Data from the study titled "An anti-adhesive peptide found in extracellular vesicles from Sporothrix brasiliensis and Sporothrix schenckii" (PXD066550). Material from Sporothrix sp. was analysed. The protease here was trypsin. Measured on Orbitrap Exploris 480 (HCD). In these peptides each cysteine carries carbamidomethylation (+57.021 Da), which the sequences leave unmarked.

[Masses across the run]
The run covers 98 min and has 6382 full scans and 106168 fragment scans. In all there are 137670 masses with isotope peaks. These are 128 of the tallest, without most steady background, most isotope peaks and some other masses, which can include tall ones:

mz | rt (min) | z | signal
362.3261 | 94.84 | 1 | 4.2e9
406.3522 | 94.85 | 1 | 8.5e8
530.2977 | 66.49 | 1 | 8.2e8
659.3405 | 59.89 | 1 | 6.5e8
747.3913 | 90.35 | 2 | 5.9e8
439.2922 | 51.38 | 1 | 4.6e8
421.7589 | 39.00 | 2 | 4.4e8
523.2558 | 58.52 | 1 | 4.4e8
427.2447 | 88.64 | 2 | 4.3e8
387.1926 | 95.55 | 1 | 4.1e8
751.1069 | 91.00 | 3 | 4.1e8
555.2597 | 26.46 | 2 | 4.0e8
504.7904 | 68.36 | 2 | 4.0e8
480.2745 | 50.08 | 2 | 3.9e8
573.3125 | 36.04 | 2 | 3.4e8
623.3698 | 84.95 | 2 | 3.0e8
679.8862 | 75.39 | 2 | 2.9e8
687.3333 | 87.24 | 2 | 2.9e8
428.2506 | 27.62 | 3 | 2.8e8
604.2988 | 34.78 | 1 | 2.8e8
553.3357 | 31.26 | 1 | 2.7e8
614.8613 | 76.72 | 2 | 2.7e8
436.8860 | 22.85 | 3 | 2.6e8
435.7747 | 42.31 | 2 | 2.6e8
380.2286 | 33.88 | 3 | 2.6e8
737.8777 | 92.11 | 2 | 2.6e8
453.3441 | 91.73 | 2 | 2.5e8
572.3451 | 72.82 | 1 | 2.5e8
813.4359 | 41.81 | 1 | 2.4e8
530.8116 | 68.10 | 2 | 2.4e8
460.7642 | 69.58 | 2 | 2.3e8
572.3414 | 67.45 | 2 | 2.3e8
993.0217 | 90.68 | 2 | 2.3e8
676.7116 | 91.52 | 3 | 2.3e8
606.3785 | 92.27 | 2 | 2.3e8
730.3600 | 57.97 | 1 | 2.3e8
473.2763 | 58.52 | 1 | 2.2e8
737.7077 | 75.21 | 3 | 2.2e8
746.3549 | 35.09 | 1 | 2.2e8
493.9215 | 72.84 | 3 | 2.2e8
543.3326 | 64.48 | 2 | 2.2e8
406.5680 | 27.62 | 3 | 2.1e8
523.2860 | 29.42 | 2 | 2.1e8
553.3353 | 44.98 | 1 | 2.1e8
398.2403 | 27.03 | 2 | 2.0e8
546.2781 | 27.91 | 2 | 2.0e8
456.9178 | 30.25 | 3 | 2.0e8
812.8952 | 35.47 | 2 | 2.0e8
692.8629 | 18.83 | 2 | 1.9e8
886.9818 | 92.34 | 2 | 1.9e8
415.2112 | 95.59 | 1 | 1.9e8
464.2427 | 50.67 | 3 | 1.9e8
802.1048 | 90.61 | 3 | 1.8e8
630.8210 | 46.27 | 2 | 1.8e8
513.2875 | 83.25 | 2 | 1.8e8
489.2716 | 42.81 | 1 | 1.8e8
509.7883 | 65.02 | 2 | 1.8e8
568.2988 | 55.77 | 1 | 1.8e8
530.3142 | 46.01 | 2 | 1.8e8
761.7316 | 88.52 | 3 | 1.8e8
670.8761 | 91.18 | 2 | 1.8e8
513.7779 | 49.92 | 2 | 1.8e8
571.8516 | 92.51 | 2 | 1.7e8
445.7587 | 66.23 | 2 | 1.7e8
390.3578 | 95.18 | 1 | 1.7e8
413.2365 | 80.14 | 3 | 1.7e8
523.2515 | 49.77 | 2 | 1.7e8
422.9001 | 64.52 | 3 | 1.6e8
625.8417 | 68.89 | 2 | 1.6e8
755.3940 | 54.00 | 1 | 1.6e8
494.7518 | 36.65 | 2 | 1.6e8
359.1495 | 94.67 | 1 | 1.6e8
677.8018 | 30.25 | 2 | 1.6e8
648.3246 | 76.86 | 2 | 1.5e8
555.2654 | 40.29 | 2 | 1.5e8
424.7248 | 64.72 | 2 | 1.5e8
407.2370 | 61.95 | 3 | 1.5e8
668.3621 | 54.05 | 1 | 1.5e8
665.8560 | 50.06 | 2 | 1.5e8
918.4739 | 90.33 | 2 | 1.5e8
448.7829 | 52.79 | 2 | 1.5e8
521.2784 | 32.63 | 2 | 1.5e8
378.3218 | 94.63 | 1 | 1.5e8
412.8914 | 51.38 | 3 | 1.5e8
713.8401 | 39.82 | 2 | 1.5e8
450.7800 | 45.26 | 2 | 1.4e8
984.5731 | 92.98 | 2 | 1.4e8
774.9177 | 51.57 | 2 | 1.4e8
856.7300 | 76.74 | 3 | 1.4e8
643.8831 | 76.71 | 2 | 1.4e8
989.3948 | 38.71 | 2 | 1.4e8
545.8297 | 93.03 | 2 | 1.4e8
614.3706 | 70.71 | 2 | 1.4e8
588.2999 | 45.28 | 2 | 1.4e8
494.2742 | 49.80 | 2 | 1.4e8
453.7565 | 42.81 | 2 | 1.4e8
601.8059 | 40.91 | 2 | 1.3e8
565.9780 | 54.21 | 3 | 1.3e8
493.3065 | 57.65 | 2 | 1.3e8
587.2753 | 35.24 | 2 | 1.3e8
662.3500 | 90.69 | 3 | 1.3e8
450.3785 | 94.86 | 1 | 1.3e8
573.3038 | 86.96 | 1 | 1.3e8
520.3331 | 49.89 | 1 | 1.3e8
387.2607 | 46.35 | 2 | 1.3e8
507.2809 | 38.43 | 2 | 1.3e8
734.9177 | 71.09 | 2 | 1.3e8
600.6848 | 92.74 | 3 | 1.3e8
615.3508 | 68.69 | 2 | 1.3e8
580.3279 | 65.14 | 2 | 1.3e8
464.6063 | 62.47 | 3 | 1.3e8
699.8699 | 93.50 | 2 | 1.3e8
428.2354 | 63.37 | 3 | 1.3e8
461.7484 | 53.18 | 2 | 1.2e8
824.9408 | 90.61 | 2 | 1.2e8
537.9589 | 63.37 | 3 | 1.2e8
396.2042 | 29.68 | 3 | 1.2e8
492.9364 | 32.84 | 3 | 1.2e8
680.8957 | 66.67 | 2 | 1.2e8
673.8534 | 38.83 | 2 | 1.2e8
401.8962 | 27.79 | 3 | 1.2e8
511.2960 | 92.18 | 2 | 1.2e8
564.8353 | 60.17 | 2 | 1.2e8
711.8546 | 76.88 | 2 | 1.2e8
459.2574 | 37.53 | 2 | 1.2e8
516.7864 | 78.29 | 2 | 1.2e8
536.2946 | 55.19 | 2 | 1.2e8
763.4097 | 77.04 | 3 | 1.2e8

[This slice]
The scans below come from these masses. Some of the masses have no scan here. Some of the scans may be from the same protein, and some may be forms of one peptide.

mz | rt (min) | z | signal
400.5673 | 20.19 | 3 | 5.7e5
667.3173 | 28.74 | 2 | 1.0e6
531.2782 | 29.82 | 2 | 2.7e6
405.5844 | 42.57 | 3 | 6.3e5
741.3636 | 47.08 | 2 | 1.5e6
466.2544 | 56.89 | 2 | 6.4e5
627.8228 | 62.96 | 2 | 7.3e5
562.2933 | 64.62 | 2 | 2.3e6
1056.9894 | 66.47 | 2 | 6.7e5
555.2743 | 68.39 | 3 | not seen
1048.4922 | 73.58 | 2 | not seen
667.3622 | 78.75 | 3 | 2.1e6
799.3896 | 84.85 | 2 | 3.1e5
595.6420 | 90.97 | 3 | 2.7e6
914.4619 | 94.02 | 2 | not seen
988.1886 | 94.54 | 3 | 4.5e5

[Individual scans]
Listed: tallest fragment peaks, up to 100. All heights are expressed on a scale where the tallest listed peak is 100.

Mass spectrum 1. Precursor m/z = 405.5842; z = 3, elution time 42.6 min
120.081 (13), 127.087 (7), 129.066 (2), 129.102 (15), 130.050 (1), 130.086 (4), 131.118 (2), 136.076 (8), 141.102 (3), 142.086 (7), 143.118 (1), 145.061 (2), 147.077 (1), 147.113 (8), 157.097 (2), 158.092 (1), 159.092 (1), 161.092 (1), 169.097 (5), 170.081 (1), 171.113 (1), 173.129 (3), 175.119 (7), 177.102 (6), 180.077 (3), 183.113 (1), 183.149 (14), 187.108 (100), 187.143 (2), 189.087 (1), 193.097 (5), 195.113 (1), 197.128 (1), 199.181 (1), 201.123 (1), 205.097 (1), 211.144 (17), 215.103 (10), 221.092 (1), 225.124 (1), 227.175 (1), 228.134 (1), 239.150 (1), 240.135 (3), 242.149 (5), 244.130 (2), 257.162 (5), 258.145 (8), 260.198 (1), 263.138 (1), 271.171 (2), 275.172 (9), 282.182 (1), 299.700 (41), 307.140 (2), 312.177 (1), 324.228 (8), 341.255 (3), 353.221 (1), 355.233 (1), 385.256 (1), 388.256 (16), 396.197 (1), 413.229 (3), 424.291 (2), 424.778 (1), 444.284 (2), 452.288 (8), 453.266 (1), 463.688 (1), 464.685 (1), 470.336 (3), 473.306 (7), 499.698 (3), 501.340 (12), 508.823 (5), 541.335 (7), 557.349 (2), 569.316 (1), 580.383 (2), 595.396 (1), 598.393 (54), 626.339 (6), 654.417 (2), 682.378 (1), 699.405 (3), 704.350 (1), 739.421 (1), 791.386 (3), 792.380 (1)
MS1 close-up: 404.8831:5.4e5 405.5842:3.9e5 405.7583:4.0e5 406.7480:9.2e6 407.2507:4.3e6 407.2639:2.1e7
Peak assignments: 175.119 [y1 +R], 385.256 [y3 +IP], 595.396 [y5 +PL], 424.778 [y7^2+ +PR], 473.306 [y8^2+ +P], 508.823 [y9^2+ +A], 557.349 [y10^2+ +P], 158.092 [y1-NH3], 171.113 [a2], 242.149 [a3]
Assignment: TPAPPRPLIPR, probability 0.90
Protein: Nuclear envelope morphology protein 1 (NEM1, A0ABP0AQ87, Sporothrix eucalyptigena)

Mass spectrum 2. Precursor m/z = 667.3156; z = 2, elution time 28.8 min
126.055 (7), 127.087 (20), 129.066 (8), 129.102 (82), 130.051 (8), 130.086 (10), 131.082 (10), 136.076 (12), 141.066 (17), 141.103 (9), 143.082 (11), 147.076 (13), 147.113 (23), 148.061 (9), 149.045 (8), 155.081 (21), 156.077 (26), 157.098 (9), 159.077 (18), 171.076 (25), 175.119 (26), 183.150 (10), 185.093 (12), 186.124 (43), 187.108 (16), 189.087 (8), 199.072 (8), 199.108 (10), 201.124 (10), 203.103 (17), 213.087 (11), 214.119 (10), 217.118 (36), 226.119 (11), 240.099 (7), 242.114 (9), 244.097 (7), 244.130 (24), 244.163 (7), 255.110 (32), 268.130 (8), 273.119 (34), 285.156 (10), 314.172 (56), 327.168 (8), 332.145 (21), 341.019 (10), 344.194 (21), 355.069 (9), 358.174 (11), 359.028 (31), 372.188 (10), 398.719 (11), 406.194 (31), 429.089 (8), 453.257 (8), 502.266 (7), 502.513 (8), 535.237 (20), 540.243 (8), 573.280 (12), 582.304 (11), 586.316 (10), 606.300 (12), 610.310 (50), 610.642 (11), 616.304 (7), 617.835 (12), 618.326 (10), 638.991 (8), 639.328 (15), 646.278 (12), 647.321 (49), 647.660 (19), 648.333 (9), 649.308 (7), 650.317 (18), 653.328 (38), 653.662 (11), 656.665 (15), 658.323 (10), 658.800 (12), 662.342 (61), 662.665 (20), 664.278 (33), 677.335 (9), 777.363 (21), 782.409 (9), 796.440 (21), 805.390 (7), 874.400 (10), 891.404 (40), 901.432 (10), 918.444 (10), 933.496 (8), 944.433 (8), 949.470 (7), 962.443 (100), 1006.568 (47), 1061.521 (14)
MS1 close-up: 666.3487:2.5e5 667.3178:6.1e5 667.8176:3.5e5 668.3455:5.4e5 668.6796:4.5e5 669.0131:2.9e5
Peak assignments: 147.113 [y1 +K], 406.194 [y4 +SGD], 535.237 [y5 +E], 664.278 [y6 +E], 777.363 [y7 +I], 891.404 [y8 +N], 962.443 [y9 +A], 1061.521 [y10 +V], 159.077 [b2 +GT], 273.119 [b3 +N], 372.188 [b4 +V], 129.102 [y1-H2O], 130.086 [y1-NH3], 244.130 [y2-H2O], 944.433 [y9-H2O], 141.066 [b2-H2O], 255.110 [b3-H2O], 540.243 [b6-NH3], 653.328 [b7-NH3], 131.082 [a2], 344.194 [a4], 658.800 [p-NH3^2+], 285.156 [internal NVA]
Assignment: GTNVANIEESGDK, probability 0.99
Protein: Clathrin heavy chain (CHC1, A0ABP0BCQ6, Sporothrix eucalyptigena)

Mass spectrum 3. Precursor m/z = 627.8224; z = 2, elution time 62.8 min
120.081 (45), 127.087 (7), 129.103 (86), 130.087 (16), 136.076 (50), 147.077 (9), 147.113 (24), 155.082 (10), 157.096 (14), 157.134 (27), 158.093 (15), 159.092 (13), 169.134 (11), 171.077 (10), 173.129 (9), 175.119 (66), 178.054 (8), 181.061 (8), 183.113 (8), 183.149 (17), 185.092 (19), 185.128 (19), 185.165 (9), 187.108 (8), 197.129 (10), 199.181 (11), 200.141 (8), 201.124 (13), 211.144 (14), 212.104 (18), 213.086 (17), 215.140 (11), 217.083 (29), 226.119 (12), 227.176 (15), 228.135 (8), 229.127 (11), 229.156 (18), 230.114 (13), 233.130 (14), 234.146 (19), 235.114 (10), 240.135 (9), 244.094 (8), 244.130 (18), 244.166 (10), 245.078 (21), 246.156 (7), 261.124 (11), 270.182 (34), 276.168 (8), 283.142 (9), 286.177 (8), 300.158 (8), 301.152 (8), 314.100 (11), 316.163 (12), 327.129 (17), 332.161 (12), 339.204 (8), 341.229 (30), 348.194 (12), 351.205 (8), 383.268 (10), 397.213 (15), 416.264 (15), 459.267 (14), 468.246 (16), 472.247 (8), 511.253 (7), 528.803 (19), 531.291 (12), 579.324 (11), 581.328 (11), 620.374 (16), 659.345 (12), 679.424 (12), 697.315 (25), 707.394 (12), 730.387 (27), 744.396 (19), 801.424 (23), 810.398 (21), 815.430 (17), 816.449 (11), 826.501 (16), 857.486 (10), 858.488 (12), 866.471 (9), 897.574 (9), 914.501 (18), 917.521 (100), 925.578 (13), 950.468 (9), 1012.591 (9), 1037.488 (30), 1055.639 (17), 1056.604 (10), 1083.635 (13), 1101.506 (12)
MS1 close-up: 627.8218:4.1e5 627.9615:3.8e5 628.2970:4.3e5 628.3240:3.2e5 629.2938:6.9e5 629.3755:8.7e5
Peak assignments: 147.113 [y1 +K], 234.146 [y2 +S], 397.213 [y3 +Y], 468.246 [y4 +A], 581.328 [y5 +I], 744.396 [y6 +Y], 815.430 [y7 +A], 213.086 [b2 +DP], 327.129 [b3 +N], 511.253 [b5 +LA], 129.103 [y1-H2O], 130.087 [y1-NH3], 185.092 [a2], 136.076 [immonium Y]
Assignment: DPNLAYIAYSK, probability 0.99
Protein: Clathrin heavy chain (CHC1, A0ABP0BCQ6, Sporothrix eucalyptigena)

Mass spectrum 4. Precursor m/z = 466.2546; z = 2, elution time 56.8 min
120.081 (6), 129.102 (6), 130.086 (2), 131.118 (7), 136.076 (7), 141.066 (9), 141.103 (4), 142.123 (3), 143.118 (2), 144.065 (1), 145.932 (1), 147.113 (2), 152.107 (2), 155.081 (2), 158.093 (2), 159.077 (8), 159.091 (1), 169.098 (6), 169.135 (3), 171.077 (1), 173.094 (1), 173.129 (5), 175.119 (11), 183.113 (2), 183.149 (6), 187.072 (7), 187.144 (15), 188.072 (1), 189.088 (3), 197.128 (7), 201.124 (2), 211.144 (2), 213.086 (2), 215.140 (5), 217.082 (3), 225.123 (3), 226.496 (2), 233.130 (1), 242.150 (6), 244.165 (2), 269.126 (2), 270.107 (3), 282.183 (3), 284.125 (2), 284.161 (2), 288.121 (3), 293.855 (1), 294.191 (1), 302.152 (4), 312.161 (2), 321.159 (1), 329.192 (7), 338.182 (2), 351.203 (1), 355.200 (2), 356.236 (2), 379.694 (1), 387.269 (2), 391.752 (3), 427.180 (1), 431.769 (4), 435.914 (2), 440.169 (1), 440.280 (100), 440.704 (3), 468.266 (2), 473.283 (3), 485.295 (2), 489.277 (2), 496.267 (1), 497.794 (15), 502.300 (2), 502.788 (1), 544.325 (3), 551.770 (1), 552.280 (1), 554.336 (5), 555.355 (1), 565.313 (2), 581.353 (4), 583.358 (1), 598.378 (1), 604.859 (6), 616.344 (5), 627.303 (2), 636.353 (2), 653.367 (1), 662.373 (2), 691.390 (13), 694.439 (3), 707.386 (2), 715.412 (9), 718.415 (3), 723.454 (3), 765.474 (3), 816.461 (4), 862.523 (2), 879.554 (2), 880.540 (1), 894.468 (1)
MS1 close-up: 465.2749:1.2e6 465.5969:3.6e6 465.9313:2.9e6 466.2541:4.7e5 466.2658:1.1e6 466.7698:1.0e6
Peak assignments: 175.119 [y1 +R], 338.182 [y2 +Y], 565.313 [y4 +NI], 636.353 [y5 +A], 707.386 [y6 +A], 225.123 [b2 +(-17.03)-QI], 158.093 [y1-NH3], 321.159 [y2-NH3], 197.128 [a2], 136.076 [immonium Y]
Assignment: (-17.03)-QIAANIYR, probability 0.60; or none of these, probability 0.40
Protein: Clathrin heavy chain (CHC1, A0ABP0BCQ6, Sporothrix eucalyptigena), if the peptide is right
Looks chimeric with: ADTLDPALLRPGR [z=3] - 187.072 [b2], 288.121 [b3], 329.192 [y3], 485.295 [y4], 598.378 [y5], 879.554 [y8]

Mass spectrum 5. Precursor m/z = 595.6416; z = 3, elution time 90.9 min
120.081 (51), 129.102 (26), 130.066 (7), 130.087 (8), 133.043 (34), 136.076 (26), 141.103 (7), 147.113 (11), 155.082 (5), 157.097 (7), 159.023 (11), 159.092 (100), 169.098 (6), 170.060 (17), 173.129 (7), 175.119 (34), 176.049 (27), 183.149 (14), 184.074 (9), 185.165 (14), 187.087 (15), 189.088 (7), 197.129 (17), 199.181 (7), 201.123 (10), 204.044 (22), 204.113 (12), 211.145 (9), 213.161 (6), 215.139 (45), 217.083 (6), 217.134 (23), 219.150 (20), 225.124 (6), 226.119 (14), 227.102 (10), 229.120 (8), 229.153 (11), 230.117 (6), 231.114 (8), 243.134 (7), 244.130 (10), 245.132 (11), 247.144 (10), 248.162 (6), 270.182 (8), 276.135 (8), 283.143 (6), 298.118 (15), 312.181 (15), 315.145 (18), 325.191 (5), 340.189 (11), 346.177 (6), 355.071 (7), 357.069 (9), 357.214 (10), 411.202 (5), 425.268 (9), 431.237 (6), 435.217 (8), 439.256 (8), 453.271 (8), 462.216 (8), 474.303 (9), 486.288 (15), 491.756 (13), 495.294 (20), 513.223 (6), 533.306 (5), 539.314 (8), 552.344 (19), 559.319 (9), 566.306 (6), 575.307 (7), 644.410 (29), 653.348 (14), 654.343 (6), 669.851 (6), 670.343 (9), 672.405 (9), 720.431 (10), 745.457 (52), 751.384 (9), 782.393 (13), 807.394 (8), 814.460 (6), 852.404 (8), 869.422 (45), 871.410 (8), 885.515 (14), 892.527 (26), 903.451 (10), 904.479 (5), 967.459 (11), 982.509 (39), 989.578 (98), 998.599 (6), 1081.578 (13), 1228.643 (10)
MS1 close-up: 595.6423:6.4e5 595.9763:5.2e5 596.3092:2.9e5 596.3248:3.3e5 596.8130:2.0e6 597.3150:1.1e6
Peak assignments: 175.119 [y1 +R], 312.181 [y2 +H], 425.268 [y3 +I], 539.314 [y4 +N], 653.348 [y5 +N], 782.393 [y6 +E], 869.422 [y7 +S], 435.217 [y7^2+], 982.509 [y8 +L], 491.756 [y8^2+], 1081.578 [y9 +V], 1228.643 [y10 +F], 243.134 [b2 +EL], 852.404 [y7-NH3], 669.851 [y11-H2O^2+], 670.343 [y11-NH3^2+], 225.124 [b2-H2O], 411.202 [b3-H2O], 215.139 [a2], 462.216 [internal WQF], 120.081 [immonium F], 159.092 [immonium W]
Assignment: ELWQFVLSENNIHR, probability 0.99
Protein: Clathrin heavy chain (CHC1, A0ABP0BCQ6, Sporothrix eucalyptigena)

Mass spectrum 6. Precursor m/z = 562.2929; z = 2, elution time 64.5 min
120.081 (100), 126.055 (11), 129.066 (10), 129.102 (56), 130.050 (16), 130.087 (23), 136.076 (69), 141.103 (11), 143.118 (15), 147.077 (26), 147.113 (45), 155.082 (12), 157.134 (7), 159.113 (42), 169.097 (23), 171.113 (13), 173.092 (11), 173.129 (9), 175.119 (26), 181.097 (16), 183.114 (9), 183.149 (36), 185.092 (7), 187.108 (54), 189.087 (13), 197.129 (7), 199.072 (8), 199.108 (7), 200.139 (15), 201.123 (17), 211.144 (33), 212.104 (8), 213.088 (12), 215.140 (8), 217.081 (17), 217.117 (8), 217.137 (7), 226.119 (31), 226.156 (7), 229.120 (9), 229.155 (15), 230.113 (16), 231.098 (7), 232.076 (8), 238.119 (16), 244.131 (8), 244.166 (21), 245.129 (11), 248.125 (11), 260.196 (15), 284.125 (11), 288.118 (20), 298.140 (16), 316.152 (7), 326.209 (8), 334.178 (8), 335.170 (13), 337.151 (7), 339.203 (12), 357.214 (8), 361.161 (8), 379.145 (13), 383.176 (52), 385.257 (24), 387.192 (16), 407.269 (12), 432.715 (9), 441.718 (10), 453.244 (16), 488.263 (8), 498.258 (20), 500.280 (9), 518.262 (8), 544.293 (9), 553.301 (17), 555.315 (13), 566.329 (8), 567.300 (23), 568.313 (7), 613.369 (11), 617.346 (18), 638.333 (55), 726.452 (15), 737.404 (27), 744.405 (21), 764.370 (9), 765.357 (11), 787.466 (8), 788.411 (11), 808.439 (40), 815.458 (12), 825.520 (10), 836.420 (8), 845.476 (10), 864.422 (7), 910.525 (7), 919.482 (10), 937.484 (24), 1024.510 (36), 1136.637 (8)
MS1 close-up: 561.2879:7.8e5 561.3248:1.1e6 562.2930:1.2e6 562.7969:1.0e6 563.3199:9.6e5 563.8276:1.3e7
Peak assignments: 147.113 [y1 +K], 260.196 [y2 +L], 407.269 [y3 +F], 567.300 [y4 +C], 638.333 [y5 +A], 737.404 [y6 +V], 808.439 [y7 +A], 937.484 [y8 +E], 1024.510 [y9 +S], 187.108 [b2 +VS], 316.152 [b3 +E], 387.192 [b4 +A], 129.102 [y1-H2O], 130.087 [y1-NH3], 919.482 [y8-H2O], 169.097 [b2-H2O], 298.140 [b3-H2O], 159.113 [a2], 288.118 [internal SEA], 379.145 [internal ACF], 120.081 [immonium F]
Assignment: VSEAVACFLK, probability 0.99
Protein: Clathrin heavy chain (CHC1, A0ABP0BCQ6, Sporothrix eucalyptigena)

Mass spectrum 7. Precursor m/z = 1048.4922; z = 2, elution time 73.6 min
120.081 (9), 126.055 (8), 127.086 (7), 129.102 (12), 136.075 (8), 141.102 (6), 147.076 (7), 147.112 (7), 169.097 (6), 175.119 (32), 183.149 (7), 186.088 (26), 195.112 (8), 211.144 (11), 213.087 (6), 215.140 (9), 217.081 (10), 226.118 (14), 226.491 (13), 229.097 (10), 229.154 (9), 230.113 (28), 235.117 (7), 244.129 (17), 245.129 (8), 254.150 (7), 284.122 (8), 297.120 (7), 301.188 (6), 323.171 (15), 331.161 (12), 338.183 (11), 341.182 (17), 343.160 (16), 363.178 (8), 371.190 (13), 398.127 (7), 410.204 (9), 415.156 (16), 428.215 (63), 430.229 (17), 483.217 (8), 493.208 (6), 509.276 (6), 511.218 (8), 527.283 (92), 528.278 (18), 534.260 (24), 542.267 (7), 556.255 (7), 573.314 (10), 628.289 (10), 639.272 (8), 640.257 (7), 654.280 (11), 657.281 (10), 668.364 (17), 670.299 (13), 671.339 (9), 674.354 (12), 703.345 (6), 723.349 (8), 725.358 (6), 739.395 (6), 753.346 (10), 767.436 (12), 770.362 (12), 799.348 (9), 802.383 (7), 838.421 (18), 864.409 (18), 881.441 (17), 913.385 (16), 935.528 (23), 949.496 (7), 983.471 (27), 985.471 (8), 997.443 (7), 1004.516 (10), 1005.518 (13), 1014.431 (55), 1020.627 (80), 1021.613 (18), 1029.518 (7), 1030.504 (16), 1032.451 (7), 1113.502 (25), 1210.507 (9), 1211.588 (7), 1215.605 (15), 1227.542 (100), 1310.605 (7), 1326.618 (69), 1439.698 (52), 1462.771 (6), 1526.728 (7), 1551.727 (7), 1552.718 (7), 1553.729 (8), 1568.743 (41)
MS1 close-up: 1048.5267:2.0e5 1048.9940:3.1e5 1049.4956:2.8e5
Peak assignments: 175.119 [y1 +R], 338.183 [y2 +Y], 556.255 [y4 +SM], 670.299 [y5 +N], 799.348 [y6 +E], 913.385 [y7 +N], 1014.431 [y8 +T], 1113.502 [y9 +V], 1227.542 [y10 +N], 1326.618 [y11 +V], 1439.698 [y12 +L], 1568.743 [y13 +E], 186.088 [b2 +GQ], 415.156 [b4 +ND], 657.281 [b6 +LE], 770.362 [b7 +L], 983.471 [b9 +VN], 1210.507 [y10-NH3], 1551.727 [y13-NH3], 398.127 [b4-NH3], 511.218 [b5-NH3], 639.272 [b6-H2O], 640.257 [b6-NH3], 753.346 [b7-NH3], 343.160 [internal NDL], 136.075 [immonium Y], 1552.718 [y13-NH3 13C], 1553.729 [y13-NH3 13C2]
Assignment: GQNDLELVNVTNENSMYR, probability 0.99
Protein: Clathrin heavy chain (CHC1, A0ABP0BCQ6, Sporothrix eucalyptigena)

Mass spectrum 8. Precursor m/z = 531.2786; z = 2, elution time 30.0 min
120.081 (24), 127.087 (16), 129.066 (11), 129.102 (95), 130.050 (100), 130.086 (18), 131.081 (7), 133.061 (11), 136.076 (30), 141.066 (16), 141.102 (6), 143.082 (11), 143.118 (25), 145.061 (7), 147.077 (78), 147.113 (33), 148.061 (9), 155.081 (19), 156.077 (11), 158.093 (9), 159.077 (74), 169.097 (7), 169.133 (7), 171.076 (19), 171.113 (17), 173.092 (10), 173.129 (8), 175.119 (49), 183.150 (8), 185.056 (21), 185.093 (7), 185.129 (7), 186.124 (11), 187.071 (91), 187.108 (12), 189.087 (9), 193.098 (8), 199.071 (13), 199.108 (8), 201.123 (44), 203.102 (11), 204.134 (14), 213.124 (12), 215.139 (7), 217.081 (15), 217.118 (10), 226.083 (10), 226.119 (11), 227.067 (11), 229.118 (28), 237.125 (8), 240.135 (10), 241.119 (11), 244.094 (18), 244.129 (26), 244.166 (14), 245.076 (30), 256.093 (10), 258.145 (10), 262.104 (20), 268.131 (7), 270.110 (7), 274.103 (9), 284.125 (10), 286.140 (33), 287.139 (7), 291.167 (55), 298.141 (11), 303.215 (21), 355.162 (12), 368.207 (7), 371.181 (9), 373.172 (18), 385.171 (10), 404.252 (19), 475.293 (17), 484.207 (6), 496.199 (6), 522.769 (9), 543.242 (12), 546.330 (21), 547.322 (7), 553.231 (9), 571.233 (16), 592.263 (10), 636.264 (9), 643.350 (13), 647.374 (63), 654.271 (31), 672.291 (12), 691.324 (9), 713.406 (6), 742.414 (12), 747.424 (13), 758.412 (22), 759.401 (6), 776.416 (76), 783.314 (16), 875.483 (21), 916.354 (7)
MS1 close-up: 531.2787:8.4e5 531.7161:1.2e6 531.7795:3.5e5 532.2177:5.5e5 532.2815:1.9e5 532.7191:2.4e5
Peak assignments: 147.113 [y1 +K], 204.134 [y2 +G], 291.167 [y3 +S], 404.252 [y4 +I], 475.293 [y5 +A], 546.330 [y6 +A], 647.374 [y7 +T], 776.416 [y8 +E], 875.483 [y9 +V], 187.071 [b2 +DA], 286.140 [b3 +V], 129.102 [y1-H2O], 130.086 [y1-NH3], 186.124 [y2-H2O], 187.108 [y2-NH3], 758.412 [y8-H2O], 268.131 [b3-H2O], 159.077 [a2], 258.145 [a3], 522.769 [p-NH3^2+], 226.119 [internal TAA-H2O], 244.129 [internal TAA], 373.172 [internal ETAA]
Assignment: DAVETAAISGK, probability 0.99
Protein: Clathrin heavy chain (CHC1, A0ABP0BCQ6, Sporothrix eucalyptigena)

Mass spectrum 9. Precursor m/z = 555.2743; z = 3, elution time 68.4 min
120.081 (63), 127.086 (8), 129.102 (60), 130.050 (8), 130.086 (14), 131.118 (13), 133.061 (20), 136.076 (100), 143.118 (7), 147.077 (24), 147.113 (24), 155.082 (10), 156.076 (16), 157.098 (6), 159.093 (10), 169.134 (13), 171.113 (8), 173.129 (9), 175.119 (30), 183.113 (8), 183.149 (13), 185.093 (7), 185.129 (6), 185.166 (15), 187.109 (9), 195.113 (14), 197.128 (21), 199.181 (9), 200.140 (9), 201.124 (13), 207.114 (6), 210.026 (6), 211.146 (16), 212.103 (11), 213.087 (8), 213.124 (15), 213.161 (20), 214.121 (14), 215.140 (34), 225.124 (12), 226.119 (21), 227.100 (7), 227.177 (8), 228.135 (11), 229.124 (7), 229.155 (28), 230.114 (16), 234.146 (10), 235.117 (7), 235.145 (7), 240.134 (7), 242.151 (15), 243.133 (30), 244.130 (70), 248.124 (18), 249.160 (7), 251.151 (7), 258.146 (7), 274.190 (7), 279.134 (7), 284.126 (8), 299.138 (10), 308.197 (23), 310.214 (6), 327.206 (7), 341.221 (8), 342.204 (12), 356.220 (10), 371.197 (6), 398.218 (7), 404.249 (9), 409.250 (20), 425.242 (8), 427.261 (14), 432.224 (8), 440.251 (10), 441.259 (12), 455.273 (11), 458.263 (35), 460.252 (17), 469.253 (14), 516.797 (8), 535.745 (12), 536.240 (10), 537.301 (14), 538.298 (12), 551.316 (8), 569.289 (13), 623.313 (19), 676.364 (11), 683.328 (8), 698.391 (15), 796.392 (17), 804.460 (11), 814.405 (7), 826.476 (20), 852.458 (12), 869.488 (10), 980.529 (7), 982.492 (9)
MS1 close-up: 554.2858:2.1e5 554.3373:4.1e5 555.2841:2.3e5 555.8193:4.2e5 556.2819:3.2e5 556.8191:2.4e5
Peak assignments: 175.119 [y1 +R], 432.224 [y4 +AAD], 569.289 [y5 +H], 683.328 [y6 +N], 796.392 [y7 +L], 982.492 [y9 +DA], 243.133 [b2 +EL], 356.220 [b3 +I], 225.124 [b2-H2O], 215.140 [a2], 136.076 [immonium Y]
Assignment: ELIYYDALNHAADR, probability 0.80; or none of these, probability 0.20
Protein: Exocyst complex component SEC15 (SEC15, A0ABP0CQE8, Sporothrix eucalyptigena), if the peptide is right

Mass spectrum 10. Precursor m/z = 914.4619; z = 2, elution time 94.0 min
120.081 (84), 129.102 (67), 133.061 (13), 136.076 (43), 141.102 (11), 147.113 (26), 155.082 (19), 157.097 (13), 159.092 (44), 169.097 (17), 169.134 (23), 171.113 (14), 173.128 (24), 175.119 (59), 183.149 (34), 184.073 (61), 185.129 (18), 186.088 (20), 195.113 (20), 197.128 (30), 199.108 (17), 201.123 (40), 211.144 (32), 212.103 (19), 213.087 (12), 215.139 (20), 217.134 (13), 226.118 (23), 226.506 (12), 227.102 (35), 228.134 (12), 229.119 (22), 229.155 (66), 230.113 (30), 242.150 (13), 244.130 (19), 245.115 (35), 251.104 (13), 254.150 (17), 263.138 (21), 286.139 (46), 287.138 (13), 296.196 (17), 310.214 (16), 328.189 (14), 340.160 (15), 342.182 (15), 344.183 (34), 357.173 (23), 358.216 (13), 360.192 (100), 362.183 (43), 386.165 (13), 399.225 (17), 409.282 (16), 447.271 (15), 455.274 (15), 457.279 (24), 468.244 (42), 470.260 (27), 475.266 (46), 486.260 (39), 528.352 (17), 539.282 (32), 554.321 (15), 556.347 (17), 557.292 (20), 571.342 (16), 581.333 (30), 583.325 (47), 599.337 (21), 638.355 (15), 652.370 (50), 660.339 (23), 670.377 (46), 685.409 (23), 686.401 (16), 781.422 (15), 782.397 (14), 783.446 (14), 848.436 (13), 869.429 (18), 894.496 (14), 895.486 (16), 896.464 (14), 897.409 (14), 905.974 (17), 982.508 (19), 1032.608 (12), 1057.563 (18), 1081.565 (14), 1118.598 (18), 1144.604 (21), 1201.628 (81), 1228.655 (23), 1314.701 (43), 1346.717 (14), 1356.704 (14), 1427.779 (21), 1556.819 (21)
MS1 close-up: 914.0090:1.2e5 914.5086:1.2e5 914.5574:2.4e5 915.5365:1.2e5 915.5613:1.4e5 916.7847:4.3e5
Peak assignments: 175.119 [y1 +R], 782.397 [y6], 869.429 [y7 +S], 982.508 [y8 +L], 1081.565 [y9 +V], 1228.655 [y10 +F], 1356.704 [y11 +Q], 286.139 [b2 +(+43.01)-EL], 120.081 [immonium F], 159.092 [immonium W]
Assignment: (+43.01)-ELWQFVLSENNIHR, probability 0.25; or none of these, probability 0.75
Protein: Clathrin heavy chain (CHC1, A0ABP0BCQ6, Sporothrix eucalyptigena), if the peptide is right

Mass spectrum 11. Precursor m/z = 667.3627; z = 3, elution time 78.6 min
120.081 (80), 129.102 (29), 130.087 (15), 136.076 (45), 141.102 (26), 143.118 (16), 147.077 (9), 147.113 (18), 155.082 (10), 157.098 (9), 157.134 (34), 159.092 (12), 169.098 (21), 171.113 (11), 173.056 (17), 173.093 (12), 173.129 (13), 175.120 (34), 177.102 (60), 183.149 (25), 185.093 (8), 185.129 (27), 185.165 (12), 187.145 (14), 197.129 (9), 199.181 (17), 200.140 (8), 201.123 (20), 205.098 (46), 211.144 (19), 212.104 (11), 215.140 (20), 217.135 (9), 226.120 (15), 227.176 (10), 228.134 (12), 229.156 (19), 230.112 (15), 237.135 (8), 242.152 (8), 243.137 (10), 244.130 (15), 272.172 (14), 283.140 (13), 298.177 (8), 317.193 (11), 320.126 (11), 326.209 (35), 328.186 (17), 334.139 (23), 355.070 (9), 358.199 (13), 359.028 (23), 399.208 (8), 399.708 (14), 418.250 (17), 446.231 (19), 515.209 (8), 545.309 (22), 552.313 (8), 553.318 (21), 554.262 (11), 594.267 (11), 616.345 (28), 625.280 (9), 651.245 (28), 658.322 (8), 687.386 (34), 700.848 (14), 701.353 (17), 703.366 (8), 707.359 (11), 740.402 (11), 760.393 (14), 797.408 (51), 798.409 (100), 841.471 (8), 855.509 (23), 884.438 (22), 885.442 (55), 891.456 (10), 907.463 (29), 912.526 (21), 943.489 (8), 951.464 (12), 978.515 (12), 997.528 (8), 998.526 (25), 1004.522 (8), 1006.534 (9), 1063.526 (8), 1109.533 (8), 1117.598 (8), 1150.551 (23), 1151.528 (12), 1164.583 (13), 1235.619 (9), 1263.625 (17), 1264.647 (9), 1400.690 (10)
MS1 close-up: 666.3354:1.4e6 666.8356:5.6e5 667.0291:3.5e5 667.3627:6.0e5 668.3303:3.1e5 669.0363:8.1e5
Peak assignments: 175.120 [y1 +R], 317.193 [y3 +AA], 446.231 [y4 +E], 545.309 [y5 +V], 616.345 [y6 +A], 687.386 [y7 +A], 978.515 [y9 +YQ], 1150.551 [y11 +GD], 1263.625 [y12 +L], 1400.690 [y13 +H], 700.848 [y13^2+], 943.489 [y18^2+], 185.129 [b2 +LA], 798.409 [y8-NH3], 399.708 [y8-NH3^2+], 157.134 [a2], 242.152 [internal AAV], 136.076 [immonium Y], 701.353 [y13^2+ 13C]
Assignment: LATTLVHLGDYQAAVEAAR at M+1, probability 0.99
Protein: Clathrin heavy chain (CHC1, A0ABP0BCQ6, Sporothrix eucalyptigena)

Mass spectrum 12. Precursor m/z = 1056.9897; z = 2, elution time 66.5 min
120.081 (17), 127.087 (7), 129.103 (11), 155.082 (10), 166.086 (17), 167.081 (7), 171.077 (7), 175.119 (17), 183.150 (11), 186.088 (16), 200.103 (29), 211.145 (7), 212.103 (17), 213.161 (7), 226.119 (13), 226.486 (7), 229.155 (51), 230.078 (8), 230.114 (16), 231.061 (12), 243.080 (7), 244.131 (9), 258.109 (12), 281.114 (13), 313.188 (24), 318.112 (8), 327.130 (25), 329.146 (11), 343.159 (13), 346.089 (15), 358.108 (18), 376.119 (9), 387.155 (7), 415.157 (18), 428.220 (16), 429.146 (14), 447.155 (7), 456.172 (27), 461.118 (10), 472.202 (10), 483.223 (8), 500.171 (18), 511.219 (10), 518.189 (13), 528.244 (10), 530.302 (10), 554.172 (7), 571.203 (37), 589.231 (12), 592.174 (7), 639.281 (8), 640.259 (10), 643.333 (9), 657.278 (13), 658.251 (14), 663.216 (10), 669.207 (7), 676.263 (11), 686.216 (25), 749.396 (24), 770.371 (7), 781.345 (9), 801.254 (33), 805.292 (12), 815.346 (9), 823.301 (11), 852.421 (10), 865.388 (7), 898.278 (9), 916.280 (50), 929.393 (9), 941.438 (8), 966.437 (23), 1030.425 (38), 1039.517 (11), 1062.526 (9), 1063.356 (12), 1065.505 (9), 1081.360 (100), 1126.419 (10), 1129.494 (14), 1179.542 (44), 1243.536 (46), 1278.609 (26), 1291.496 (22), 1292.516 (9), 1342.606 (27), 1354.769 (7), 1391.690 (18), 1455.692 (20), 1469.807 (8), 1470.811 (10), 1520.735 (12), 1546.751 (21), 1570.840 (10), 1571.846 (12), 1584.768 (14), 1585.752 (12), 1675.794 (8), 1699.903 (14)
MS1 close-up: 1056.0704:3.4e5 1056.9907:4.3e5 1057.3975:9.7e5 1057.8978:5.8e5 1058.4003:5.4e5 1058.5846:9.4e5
Peak assignments: 175.119 [y1 +R], 1030.425 [y8], 1129.494 [y9 +V], 1243.536 [y10 +N], 1342.606 [y11 +V], 1455.692 [y12 +L], 186.088 [b2 +GQ], 415.157 [b4 +ND], 528.244 [b5 +L], 657.278 [b6 +E], 770.371 [b7 +L], 1179.542 [y10-CH4SO], 1278.609 [y11-CH4SO], 1391.690 [y12-CH4SO], 1520.735 [y13-CH4SO], 511.219 [b5-NH3], 640.259 [b6-NH3], 313.188 [internal VNV], 343.159 [internal NDL], 472.202 [internal NDLE]
Assignment: GQNDLELVNVTNENSM(+15.99)YR at M+1, probability 0.99
Protein: Clathrin heavy chain (CHC1, A0ABP0BCQ6, Sporothrix eucalyptigena)

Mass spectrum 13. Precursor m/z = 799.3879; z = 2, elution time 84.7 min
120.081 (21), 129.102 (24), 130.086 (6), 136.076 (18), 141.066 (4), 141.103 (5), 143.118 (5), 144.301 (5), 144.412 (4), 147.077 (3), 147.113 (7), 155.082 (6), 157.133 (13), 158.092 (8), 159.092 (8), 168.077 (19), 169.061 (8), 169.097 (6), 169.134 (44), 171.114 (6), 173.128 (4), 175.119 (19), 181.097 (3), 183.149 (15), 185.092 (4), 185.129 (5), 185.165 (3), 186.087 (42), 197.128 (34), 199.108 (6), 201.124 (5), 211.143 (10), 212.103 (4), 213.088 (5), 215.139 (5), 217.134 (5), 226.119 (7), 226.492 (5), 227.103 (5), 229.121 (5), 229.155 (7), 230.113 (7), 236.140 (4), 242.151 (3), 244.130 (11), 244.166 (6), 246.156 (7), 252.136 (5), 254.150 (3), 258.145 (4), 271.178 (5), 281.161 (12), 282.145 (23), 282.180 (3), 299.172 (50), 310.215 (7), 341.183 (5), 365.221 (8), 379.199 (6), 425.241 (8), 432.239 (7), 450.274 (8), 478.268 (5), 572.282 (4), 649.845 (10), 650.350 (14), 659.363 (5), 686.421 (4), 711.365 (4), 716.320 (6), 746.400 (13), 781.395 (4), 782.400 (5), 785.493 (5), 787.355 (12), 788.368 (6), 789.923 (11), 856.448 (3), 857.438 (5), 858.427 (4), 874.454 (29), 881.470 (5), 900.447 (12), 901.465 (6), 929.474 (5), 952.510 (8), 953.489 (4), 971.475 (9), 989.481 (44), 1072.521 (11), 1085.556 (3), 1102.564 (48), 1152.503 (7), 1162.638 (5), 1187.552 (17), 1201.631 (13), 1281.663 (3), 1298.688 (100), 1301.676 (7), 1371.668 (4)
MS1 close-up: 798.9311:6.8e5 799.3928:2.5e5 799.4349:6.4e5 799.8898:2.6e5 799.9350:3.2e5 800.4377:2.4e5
Peak assignments: 175.119 [y1 +R], 246.156 [y2 +A], 716.320 [y5 +FCY], 787.355 [y6 +A], 900.447 [y7 +L], 971.475 [y8 +A], 1072.521 [y9 +T], 1187.552 [y10 +D], 1371.668 [y12 +AI], 227.103 [b2 +EP], 158.092 [y1-NH3], 199.108 [a2], 120.081 [immonium F], 136.076 [immonium Y]
Assignment: EPAIDTALAFCYAR, probability 0.90
Protein: Clathrin heavy chain (CHC1, A0ABP0BCQ6, Sporothrix eucalyptigena)
Looks chimeric with: QGLPVIDQSNLWAR [z=2] - 186.087 [b2], 299.172 [b3], 432.239 [y3], 659.363 [y5], 746.400 [y6], 874.454 [y7], 989.481 [y8], 1102.564 [y9], 1201.631 [y10], 1298.688 [y11]

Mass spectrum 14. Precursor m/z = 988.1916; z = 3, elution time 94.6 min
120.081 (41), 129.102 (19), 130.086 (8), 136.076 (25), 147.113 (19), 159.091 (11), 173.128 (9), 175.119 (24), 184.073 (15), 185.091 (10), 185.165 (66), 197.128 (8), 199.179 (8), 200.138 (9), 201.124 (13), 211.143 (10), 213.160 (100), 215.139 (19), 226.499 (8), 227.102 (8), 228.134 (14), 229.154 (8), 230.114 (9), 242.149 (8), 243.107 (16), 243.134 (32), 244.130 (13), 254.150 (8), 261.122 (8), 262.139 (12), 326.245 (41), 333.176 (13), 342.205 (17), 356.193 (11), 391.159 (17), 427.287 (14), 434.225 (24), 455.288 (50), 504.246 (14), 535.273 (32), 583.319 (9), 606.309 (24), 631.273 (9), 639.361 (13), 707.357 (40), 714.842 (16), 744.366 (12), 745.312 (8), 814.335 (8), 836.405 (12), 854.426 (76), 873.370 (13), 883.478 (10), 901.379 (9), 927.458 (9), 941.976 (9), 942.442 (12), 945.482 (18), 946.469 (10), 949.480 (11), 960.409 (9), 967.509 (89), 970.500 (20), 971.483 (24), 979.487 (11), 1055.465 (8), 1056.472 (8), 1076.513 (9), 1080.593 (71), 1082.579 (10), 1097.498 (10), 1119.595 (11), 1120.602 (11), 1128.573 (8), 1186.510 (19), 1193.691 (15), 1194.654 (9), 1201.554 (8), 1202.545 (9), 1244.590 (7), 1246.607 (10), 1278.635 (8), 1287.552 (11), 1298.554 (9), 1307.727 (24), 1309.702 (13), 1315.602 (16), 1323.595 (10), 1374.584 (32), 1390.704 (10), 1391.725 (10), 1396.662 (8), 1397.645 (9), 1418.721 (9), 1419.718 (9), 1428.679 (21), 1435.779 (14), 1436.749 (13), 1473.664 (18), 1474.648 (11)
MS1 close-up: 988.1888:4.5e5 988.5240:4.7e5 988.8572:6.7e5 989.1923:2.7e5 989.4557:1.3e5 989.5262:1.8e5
Peak assignments: 147.113 [y1 +K], 262.139 [y2 +D], 333.176 [y3 +A], 434.225 [y4 +T], 535.273 [y5 +T], 606.309 [y6 +A], 707.357 [y7 +T], 854.426 [y8 +F], 967.509 [y9 +L], 1080.593 [y10 +L], 1307.727 [y12 +NL], 1435.779 [y13 +Q], 213.160 [b2 +IV], 326.245 [b3 +L], 455.288 [b4 +E], 129.102 [y1-H2O], 130.086 [y1-NH3], 244.130 [y2-H2O], 1396.662 [b13-H2O], 1397.645 [b13-NH3], 185.165 [a2], 173.128 [internal SL-CO], 185.091 [internal PS], 200.138 [internal NL-CO], 201.124 [internal SL], 215.139 [internal LE-CO], 227.102 [internal EP], 228.134 [internal NL], 242.149 [internal LQ], 243.107 [internal NQ], 243.134 [internal LE], 342.205 [internal VLE], 356.193 [internal LQN], 631.273 [internal PSPFSD], 120.081 [immonium F]
Assignment: IVLEPSPFSDNQSLQNLLLFTATTADK, probability 0.99
Protein: Clathrin heavy chain (CHC1, A0ABP0BCQ6, Sporothrix eucalyptigena)

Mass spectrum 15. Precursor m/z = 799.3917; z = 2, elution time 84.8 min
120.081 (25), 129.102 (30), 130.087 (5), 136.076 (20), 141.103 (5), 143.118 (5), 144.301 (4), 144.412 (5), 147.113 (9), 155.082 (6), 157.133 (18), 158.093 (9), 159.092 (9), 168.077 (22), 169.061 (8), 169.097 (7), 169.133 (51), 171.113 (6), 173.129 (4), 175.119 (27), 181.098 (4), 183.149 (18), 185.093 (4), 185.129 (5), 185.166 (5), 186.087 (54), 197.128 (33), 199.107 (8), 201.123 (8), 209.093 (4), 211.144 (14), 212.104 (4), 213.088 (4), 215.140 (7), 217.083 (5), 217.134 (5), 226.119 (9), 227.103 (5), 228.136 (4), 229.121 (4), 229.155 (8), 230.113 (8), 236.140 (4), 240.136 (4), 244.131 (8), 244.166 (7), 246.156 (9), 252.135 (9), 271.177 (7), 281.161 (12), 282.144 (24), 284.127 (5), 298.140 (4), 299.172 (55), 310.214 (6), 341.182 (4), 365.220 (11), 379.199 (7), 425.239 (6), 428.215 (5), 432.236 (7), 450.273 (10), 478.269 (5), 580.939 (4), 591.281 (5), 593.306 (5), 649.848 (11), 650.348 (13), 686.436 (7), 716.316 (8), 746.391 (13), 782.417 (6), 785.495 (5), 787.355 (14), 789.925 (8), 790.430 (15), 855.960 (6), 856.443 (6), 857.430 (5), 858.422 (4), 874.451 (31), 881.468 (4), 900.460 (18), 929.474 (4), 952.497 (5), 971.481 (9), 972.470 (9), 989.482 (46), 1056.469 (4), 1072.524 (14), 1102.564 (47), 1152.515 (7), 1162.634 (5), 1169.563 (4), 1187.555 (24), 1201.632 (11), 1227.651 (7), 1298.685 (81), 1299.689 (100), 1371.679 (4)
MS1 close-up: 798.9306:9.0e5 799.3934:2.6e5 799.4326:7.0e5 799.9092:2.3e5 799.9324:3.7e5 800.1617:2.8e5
The same precursor as scan 13 and at about the same time. The peaks in common include scan 13's y1, y2, y5, y6, y8, y9, y10 and y12.
Peak assignments: 175.119 [y1 +R], 246.156 [y2 +A], 716.316 [y5 +FCY], 787.355 [y6 +A], 971.481 [y8 +AL], 1072.524 [y9 +T], 1187.555 [y10 +D], 1371.679 [y12 +AI], 227.103 [b2 +EP], 298.140 [b3 +A], 158.093 [y1-NH3], 209.093 [b2-H2O], 199.107 [a2], 120.081 [immonium F], 136.076 [immonium Y]
Assignment: EPAIDTALAFCYAR, probability 0.90
Protein: Clathrin heavy chain (CHC1, A0ABP0BCQ6, Sporothrix eucalyptigena)
Looks chimeric with: QGLPVIDQSNLWAR [z=2] - 186.087 [b2], 299.172 [b3], 432.236 [y3], 746.391 [y6], 874.451 [y7], 989.482 [y8], 1102.564 [y9], 1201.632 [y10], 1298.685 [y11]

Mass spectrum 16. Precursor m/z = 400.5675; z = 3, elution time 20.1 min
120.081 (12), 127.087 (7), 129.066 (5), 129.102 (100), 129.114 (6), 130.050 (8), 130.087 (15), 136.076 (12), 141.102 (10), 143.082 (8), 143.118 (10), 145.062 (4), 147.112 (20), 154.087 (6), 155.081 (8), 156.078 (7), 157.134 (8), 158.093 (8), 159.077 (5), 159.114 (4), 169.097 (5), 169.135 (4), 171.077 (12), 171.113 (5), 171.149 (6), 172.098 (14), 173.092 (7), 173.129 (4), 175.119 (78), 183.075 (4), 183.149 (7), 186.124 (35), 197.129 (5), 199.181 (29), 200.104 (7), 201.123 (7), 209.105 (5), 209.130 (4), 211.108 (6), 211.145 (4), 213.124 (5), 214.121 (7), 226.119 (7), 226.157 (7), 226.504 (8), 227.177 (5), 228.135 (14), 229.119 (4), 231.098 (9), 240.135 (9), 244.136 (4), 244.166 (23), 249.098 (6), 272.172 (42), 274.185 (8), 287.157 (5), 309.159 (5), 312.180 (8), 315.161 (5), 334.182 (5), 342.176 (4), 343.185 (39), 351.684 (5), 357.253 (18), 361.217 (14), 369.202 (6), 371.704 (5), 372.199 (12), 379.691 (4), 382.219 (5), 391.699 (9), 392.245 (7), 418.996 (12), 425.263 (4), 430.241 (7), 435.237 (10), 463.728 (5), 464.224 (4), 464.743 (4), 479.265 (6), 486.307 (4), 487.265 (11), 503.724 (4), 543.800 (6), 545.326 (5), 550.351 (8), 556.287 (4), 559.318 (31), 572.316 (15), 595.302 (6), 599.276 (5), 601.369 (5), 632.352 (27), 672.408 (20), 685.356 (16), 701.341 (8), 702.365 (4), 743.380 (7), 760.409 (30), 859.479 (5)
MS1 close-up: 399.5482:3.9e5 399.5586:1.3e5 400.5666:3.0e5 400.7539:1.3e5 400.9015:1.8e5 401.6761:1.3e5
Peak assignments: 175.119 [y1 +R], 209.130 [y3^2+ +NK], 545.326 [y4 +Q], 632.352 [y5 +S], 760.409 [y6 +Q], 859.479 [y7 +V], 430.241 [y7^2+], 487.265 [y8^2+ +N], 543.800 [y9^2+ +L], 227.177 [b2 +LL], 158.093 [y1-NH3], 743.380 [y6-NH3], 371.704 [y6-H2O^2+], 372.199 [y6-NH3^2+], 199.181 [a2], 342.176 [internal NVQ], 129.114 [immonium R]
Assignment: LLNVQSQNKR, probability 0.99
Protein: Clathrin heavy chain (CHC1, A0ABP0BCQ6, Sporothrix eucalyptigena)

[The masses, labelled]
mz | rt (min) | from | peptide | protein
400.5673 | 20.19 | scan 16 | LLNVQSQNKR | CHC1
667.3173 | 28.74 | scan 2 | GTNVANIEESGDK | CHC1
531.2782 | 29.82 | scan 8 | DAVETAAISGK | CHC1
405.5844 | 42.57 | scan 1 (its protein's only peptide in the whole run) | TPAPPRPLIPR | NEM1 (rests on one peptide)
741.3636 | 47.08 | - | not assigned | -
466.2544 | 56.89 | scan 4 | (-17.03)-QIAANIYR (uncertain) | CHC1, if the peptide is right
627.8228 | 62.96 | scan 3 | DPNLAYIAYSK | CHC1
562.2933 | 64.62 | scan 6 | VSEAVACFLK | CHC1
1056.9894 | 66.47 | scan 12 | GQNDLELVNVTNENSM(+15.99)YR at M+1 | CHC1
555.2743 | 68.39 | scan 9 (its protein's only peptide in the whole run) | ELIYYDALNHAADR (uncertain) | SEC15, if the peptide is right (rests on one peptide)
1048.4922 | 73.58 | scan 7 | GQNDLELVNVTNENSMYR | CHC1
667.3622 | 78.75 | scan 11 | LATTLVHLGDYQAAVEAAR at M+1 | CHC1
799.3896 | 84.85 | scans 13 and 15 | EPAIDTALAFCYAR | CHC1
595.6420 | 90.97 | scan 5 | ELWQFVLSENNIHR | CHC1
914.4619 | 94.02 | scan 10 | (+43.01)-ELWQFVLSENNIHR (only a guess) | CHC1, if the peptide is right
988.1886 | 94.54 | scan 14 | IVLEPSPFSDNQSLQNLLLFTATTADK | CHC1

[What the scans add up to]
- Scans 2, 3, 5, 6, 7, 8, 11, 12, 13, 14, 15 and 16: 10 peptides of Clathrin heavy chain (CHC1, A0ABP0BCQ6, Sporothrix eucalyptigena). These scans cover residues 920-948, 961-974, 995-1004, 1018-1044, 1173-1186, 1199-1211, 1234-1252, 1459-1468 and 1543-1553 of its 1683 residues. Scans 4 and 10 may belong here too.